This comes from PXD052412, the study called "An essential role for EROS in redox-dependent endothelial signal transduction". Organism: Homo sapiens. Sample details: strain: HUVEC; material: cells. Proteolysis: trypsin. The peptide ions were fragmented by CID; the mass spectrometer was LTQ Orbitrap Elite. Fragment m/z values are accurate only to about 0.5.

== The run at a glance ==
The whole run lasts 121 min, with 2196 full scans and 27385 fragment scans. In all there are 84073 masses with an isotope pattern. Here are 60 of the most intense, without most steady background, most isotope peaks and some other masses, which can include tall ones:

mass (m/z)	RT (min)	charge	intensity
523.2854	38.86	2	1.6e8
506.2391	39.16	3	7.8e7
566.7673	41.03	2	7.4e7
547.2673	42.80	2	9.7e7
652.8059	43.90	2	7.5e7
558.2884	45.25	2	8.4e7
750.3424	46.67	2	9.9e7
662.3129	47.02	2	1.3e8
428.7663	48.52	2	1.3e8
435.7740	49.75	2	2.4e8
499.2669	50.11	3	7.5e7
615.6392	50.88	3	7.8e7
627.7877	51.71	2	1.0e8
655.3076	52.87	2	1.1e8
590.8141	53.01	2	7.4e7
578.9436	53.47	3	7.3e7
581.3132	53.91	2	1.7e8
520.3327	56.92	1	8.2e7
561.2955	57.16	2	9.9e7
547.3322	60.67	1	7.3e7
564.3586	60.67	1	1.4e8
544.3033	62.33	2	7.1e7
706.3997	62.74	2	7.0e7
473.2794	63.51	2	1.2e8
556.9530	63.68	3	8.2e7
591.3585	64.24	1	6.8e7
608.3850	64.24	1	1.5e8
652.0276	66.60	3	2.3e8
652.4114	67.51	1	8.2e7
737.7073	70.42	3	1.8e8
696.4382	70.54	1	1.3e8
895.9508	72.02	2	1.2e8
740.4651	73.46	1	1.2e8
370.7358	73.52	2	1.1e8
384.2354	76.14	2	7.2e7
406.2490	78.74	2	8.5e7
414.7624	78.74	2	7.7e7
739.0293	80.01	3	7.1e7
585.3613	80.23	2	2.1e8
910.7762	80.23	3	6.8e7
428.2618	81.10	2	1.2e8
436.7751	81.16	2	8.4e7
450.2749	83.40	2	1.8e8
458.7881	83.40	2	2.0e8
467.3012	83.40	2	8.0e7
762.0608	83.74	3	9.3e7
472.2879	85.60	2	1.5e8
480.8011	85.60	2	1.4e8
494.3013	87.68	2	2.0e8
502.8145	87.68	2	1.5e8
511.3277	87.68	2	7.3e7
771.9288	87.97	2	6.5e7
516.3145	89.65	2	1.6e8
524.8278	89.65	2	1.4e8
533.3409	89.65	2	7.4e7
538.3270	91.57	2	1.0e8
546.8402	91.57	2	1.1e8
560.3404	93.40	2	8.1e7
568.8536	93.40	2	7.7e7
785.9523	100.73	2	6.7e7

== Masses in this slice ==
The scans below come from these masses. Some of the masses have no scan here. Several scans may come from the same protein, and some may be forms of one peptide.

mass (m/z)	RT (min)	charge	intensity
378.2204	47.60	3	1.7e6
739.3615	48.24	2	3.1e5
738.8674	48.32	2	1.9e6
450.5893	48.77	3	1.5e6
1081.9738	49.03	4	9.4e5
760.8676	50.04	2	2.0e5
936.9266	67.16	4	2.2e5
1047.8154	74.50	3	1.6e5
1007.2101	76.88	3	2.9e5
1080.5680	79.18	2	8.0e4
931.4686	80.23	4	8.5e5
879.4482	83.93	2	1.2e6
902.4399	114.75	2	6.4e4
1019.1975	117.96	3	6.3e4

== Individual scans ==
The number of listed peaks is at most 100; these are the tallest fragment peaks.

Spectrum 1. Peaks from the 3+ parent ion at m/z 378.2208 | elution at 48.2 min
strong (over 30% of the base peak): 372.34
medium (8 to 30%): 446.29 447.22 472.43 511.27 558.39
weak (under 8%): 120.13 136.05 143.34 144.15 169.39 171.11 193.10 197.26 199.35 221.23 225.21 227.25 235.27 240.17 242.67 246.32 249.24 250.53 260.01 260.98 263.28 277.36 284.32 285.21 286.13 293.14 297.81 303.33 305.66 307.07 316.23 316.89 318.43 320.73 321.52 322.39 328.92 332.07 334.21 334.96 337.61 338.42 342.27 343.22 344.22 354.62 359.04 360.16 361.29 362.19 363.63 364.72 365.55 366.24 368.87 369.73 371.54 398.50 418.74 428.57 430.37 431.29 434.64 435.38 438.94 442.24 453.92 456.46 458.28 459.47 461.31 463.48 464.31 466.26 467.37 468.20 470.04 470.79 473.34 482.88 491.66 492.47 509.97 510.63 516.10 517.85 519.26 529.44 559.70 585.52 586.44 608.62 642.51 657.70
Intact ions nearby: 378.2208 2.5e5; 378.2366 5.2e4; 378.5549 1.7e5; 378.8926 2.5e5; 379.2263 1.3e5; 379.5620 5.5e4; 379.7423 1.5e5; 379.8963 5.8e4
Candidate: FLQLLQASGR
Confidence: doubtful
Assignments:
316.23	y6^2

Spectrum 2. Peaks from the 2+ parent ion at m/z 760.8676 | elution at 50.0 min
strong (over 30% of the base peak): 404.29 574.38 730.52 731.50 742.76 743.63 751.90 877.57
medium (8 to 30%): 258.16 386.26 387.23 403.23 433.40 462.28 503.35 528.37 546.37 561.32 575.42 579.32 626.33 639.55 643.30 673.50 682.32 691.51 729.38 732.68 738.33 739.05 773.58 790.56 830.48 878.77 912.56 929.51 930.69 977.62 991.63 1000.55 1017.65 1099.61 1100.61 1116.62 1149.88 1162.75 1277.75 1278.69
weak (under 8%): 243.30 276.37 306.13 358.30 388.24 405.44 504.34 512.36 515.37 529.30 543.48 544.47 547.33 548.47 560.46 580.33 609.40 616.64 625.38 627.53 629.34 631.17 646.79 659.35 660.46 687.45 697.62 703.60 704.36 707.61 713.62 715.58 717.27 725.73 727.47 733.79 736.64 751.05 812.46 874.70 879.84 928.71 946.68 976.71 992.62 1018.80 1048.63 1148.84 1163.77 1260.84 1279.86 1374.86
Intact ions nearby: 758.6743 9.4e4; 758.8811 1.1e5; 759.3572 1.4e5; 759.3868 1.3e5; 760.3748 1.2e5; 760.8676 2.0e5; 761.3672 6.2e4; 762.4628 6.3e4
Candidate: IEDGNNFGVAVQEK with an M+1 precursor
Confidence: fairly confident
Assignments:
243.30	b2
258.16	y2-H2O
276.37	y2
358.30	b3
386.26	y3-H2O
387.23	a4 or y3-NH3
404.29	y3
405.44	y3 isotope
503.35	y4
504.34	y4 isotope
512.36	b5-NH3
529.30	b5
574.38	y5
575.42	y5 isotope
625.38	b6-H2O
626.33	b6-NH3
627.53	b6-NH3 isotope
639.55	y12^2
643.30	b6
673.50	y6
730.52	y7
731.50	y7 isotope
790.56	b7
830.48	b8-NH3
877.57	y8
878.77	y8 isotope
929.51	b9-NH3
930.69	b9-NH3 isotope
991.63	y9
992.62	y9 isotope
1000.55	b10-NH3
1017.65	b10
1018.80	b10 isotope
1099.61	b11-NH3
1100.61	b11-NH3 isotope
1116.62	b11
1162.75	y11
1163.77	y11 isotope
1277.75	y12
1278.69	y12 isotope

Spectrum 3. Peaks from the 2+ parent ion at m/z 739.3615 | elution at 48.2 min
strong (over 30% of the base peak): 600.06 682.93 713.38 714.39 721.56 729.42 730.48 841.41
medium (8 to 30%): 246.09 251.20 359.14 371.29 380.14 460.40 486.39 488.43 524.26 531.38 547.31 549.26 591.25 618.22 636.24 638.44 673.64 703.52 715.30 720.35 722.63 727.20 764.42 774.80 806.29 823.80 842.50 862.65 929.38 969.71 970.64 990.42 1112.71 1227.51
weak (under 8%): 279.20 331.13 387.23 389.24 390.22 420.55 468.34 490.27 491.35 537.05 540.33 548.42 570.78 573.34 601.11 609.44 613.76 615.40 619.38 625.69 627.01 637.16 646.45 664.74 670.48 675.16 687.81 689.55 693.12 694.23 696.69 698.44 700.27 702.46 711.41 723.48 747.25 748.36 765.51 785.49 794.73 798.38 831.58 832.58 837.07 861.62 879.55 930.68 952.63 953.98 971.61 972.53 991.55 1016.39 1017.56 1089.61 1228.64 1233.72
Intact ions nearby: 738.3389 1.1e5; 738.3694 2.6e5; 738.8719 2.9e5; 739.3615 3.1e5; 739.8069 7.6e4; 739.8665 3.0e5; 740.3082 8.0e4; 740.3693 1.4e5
Candidate: MFTQQQPQELAR with an M+1 precursor
Confidence: tentative
Alternative assignments: MFTQQQ(+0.98)PQELAR - doubtful; MFTQQQPQ(+0.98)ELAR - doubtful
Assignments for the first candidate:
246.09	y2
251.20	a2
279.20	b2
359.14	y3
380.14	b3
488.43	y4
490.27	b4-H2O
549.26	y9^2
600.06	y10^2
618.22	b5-H2O
636.24	b5
637.16	b5 isotope
673.64	y11^2
713.38	y6
714.39	y6 isotope
729.42	precursor-H2O^2
747.25	b6-NH3
748.36	b6-NH3 isotope
764.42	b6
765.51	b6 isotope
841.41	y7
842.50	y7 isotope
969.71	y8
970.64	y8 isotope

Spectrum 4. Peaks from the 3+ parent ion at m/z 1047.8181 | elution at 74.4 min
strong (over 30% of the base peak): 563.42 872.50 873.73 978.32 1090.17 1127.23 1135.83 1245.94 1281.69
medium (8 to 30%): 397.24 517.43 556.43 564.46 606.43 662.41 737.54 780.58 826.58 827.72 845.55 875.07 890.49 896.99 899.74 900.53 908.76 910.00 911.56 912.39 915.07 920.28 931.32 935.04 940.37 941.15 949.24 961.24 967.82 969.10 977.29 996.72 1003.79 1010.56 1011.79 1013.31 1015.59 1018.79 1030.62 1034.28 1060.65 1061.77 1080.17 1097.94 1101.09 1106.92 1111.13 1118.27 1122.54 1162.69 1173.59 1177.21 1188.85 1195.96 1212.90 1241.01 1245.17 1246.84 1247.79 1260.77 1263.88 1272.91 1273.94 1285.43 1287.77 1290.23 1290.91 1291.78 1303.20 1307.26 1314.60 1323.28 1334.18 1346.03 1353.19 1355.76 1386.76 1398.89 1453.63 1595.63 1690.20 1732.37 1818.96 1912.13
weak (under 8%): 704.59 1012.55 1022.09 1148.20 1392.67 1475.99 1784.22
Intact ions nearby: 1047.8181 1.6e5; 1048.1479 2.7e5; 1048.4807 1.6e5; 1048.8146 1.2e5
Candidate: SQHVN(+0.98)GGVMNGLEQSEEVGQGMPLVSEGDR
Confidence: leaning
Alternative assignments: SQHVNGGVMN(+0.98)GLEQSEEVGQGMPLVSEGDR - doubtful; SQ(+0.98)HVNGGVMNGLEQSEEVGQGMPLVSEGDR - doubtful
These differ only in where the modification sits.
Assignments for the first candidate:
563.42	y5
564.46	y5 isotope
606.43	b6-H2O
662.41	y6
737.54	y14^2
780.58	b8
845.55	y16^2
872.50	y8
899.74	b17^2
911.56	b9
949.24	b18^2
1003.79	y9
1030.62	y19^2
1060.65	y10
1135.83	b22^2
1188.85	y11
1241.01	b24^2
1245.94	y12
1246.84	y12 isotope
1290.23	b25^2
1346.03	y26^2

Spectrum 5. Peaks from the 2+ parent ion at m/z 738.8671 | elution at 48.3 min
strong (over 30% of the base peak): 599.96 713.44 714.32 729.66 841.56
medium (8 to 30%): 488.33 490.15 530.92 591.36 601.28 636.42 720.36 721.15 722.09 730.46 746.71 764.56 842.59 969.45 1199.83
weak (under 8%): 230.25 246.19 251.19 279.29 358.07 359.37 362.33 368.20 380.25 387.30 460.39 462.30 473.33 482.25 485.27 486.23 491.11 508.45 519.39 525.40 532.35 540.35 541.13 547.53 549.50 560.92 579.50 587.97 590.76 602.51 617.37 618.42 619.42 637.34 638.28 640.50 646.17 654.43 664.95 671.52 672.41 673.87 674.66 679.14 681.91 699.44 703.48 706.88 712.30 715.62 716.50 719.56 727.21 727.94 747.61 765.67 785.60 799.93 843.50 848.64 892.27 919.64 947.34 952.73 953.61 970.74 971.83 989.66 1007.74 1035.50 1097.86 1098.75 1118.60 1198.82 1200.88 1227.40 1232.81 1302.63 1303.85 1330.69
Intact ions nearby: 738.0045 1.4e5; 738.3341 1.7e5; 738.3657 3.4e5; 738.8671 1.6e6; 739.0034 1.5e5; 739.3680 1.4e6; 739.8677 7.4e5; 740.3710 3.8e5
Candidate: MFTQQQPQELAR
Confidence: confident
Assignments:
246.19	y2
251.19	a2
279.29	b2
359.37	y3
362.33	b3-H2O
380.25	b3
488.33	y4
490.15	b4-H2O
491.11	b4-H2O isotope
508.45	b4
599.96	y10^2
618.42	b5-H2O
619.42	b5-NH3
636.42	b5
637.34	b5 isotope
713.44	y6
714.32	y6 isotope
729.66	precursor-H2O^2
764.56	b6
765.67	b6 isotope
841.56	y7
842.59	y7 isotope
969.45	y8
989.66	b8
1118.60	b9
1198.82	y10
1302.63	b11

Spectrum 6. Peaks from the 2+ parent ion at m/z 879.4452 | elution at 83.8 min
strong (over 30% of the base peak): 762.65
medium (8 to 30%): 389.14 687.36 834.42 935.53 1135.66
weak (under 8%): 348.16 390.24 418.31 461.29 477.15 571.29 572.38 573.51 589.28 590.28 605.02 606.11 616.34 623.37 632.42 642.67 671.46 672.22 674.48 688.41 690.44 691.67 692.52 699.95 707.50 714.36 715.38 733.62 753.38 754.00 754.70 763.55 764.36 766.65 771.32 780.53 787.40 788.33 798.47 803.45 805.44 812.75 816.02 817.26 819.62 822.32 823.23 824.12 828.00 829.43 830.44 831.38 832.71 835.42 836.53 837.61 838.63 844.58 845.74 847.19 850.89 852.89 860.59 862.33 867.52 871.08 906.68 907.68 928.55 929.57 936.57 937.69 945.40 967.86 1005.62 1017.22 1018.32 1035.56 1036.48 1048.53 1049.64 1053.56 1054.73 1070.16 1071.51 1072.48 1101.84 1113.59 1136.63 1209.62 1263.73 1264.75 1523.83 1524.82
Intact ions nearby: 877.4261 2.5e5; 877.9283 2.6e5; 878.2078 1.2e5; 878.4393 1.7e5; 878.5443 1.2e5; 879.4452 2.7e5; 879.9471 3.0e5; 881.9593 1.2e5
Candidate: SFPYQSITFPELSNK
Confidence: confident
Assignments:
606.11	b5-NH3
687.36	y6
688.41	y6 isotope
753.38	y13-H2O^2
762.65	y13^2
805.44	b7-H2O
834.42	y7
835.42	y7 isotope
935.53	y8
936.57	y8 isotope
1048.53	y9
1049.64	y9 isotope
1071.51	b9
1072.48	b9 isotope
1135.66	y10
1136.63	y10 isotope
1263.73	y11
1264.75	y11 isotope

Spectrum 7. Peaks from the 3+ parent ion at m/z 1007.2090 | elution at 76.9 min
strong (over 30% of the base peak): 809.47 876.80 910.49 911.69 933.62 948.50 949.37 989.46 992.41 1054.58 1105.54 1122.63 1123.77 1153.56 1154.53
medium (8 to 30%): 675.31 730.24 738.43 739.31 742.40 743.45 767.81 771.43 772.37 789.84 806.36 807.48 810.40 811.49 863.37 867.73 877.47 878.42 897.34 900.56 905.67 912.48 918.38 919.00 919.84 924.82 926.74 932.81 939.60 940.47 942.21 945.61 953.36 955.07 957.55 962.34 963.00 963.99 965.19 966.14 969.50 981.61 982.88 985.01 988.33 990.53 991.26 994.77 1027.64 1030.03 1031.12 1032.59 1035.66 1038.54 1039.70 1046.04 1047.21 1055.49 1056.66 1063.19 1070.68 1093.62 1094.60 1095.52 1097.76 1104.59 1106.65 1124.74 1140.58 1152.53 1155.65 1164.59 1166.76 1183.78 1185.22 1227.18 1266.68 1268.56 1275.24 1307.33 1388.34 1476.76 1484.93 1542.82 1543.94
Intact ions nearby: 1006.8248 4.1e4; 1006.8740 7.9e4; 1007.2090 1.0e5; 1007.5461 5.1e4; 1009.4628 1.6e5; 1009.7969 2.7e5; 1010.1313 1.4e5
Candidate: LKNQMAEPLPPEPPAVPSEAELQHLRK
Confidence: fairly confident
Assignments:
949.37	y17^2 or b18^2
994.77	y8
1054.58	y19^2
1104.59	b10-H2O or b21-H2O^2
1122.63	b10
1542.82	b14
1543.94	b14 isotope

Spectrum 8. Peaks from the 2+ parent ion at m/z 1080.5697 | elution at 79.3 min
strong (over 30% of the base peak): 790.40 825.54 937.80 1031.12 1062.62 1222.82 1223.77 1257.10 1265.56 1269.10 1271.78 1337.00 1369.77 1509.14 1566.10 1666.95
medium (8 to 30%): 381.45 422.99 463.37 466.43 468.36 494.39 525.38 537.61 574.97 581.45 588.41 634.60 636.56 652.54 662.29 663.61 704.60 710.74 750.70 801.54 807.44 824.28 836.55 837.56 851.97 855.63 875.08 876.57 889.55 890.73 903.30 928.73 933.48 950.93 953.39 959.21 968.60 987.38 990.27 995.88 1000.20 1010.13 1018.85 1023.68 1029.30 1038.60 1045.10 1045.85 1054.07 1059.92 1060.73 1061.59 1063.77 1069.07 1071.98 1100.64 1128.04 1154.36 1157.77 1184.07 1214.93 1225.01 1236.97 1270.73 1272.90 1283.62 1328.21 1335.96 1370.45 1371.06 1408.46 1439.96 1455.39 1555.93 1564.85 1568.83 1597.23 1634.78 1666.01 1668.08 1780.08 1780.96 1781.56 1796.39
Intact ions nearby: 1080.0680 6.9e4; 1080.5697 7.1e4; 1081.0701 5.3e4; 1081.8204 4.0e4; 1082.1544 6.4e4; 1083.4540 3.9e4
Candidate: VGSHITGGDIYGIVSEN(+0.98)SLIK
Confidence: tentative
Assignments:
381.45	b4
466.43	a5
494.39	b5
652.54	b7
704.60	y6
937.80	b10
959.21	y18^2
1031.12	y20^2
1071.98	precursor-H2O^2
1100.64	b11
1157.77	b12
1223.77	y11
1270.73	b13
1337.00	y12
1369.77	b14
1509.14	y14
1566.10	y15
1666.95	y16
1668.08	y16 isotope
1780.08	y17
1780.96	y17 isotope

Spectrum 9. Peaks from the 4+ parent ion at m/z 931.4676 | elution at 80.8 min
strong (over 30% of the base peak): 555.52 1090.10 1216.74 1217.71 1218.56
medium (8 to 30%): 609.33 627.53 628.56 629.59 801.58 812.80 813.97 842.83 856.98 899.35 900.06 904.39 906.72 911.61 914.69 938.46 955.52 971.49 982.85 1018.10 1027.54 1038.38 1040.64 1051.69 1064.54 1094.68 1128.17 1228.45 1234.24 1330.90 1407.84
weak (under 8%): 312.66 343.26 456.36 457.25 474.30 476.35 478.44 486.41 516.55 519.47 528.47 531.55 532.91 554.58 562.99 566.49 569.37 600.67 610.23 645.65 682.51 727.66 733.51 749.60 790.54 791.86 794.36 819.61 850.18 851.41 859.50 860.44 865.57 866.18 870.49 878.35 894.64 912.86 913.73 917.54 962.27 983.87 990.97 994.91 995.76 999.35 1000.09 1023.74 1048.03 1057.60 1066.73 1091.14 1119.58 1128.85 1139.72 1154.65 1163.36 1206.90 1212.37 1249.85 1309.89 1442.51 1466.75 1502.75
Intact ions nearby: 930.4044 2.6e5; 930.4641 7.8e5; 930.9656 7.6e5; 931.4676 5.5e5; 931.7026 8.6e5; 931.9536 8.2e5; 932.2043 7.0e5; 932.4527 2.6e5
Candidate: unidentified

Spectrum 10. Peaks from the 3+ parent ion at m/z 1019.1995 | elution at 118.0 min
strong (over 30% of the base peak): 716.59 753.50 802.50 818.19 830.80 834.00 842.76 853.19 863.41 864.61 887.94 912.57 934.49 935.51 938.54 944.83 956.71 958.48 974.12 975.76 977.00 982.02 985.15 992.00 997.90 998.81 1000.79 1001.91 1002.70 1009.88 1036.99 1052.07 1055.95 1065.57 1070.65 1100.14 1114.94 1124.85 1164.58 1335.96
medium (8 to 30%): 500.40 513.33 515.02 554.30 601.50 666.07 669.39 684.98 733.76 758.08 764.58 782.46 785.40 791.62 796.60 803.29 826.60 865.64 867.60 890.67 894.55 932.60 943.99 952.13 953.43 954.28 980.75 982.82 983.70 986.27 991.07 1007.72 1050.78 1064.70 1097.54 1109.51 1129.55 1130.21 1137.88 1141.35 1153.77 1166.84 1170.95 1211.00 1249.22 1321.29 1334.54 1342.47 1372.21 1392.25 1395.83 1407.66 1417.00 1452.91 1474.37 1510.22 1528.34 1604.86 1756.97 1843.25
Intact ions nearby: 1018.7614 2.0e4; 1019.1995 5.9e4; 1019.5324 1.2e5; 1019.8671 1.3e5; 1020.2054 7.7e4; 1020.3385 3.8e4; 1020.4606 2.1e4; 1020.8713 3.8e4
Candidate: QISDNQILLQELGPGDGIVMAFDNVLQK
Confidence: confident
Assignments:
601.50	y5
802.50	y15^2
830.80	y16^2
863.41	y7
887.94	y17^2
894.55	b8-H2O
912.57	b8
934.49	y8
935.51	y8 isotope
952.13	y18^2
1065.57	y9
1097.54	b21^2
1129.55	y21^2
1164.58	y10
1334.54	b25^2 or y12
1395.83	b12
1407.66	y26^2
1452.91	b13

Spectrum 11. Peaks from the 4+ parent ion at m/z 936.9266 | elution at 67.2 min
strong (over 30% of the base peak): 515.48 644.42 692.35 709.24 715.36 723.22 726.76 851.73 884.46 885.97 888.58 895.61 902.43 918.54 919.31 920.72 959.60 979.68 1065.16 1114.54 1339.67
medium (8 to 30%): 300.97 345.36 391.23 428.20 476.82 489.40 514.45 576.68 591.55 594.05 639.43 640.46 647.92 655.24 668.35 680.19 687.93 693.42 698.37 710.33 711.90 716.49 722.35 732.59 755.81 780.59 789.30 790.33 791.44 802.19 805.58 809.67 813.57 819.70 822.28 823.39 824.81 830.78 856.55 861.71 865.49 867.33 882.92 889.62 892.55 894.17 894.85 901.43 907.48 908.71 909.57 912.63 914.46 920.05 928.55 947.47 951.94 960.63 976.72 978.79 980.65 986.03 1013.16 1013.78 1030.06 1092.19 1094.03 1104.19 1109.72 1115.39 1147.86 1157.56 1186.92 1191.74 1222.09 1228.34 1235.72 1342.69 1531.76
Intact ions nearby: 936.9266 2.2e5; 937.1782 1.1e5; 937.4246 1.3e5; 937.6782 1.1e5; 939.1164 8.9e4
Candidate: WEDTVEKDQELAQESPPGM(+15.99)AGVENEDEAELNLR
Confidence: fairly confident
Assignments:
515.48	y4
644.42	y5
715.36	y6
716.49	y6 isotope
723.22	b12^2
851.73	b14^2
888.58	b7
889.62	b7 isotope
959.60	y8
960.63	y8 isotope
1094.03	b19^2
1114.54	b9-NH3
1115.39	b9-NH3 isotope

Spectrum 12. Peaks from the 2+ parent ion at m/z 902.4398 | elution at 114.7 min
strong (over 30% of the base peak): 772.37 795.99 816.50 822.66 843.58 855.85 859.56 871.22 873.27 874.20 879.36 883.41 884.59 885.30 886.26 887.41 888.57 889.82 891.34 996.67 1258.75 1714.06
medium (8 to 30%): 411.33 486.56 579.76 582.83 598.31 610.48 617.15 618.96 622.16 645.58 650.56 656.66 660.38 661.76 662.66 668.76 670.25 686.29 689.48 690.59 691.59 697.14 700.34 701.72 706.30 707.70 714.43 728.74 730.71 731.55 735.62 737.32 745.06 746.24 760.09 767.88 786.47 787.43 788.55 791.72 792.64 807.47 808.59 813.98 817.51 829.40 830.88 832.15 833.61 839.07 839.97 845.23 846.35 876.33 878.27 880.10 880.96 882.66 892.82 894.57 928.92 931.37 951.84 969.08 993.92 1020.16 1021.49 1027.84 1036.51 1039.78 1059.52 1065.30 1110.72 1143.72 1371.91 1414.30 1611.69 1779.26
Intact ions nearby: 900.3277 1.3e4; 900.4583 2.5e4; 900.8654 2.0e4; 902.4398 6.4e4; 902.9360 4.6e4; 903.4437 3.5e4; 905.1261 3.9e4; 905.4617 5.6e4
Candidate: GLDFLDFLDDELTYK
Confidence: fairly confident
Assignments:
411.33	y3
760.09	y12^2
808.59	b7
883.41	y7
996.67	y8
1036.51	b9
1143.72	y9
1258.75	y10
1371.91	y11

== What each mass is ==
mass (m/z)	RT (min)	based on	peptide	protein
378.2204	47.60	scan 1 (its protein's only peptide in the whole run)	FLQLLQASGR (only a guess)	GPR150, if the peptide is right (rests on one peptide)
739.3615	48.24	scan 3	MFTQQQPQELAR with an M+1 precursor (modification uncertain)	KCTD12
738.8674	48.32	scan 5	MFTQQQPQELAR	KCTD12
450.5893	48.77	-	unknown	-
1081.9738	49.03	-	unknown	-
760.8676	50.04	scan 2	IEDGNNFGVAVQEK with an M+1 precursor	PSME1
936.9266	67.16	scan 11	WEDTVEKDQELAQESPPGM(+15.99)AGVENEDEAELNLR	NES
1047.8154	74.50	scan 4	SQHVN(+0.98)GGVMNGLEQSEEVGQGMPLVSEGDR (site uncertain)	NES
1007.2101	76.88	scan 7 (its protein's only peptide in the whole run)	LKNQMAEPLPPEPPAVPSEAELQHLRK	GOLGA8S (rests on one peptide)
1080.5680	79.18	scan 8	VGSHITGGDIYGIVSEN(+0.98)SLIK (only a guess)	ATP6V1A, if the peptide is right
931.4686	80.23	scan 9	unknown	-
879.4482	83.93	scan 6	SFPYQSITFPELSNK	HEXB
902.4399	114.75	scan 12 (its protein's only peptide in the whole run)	GLDFLDFLDDELTYK	STAB1 (rests on one peptide)
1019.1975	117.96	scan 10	QISDNQILLQELGPGDGIVMAFDNVLQK	UTRN

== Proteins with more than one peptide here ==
- Scans 4 and 11: 2 peptides of Nestin (NES, P48681). These scans cover residues 951-983 and 1546-1575 of its 1621 residues.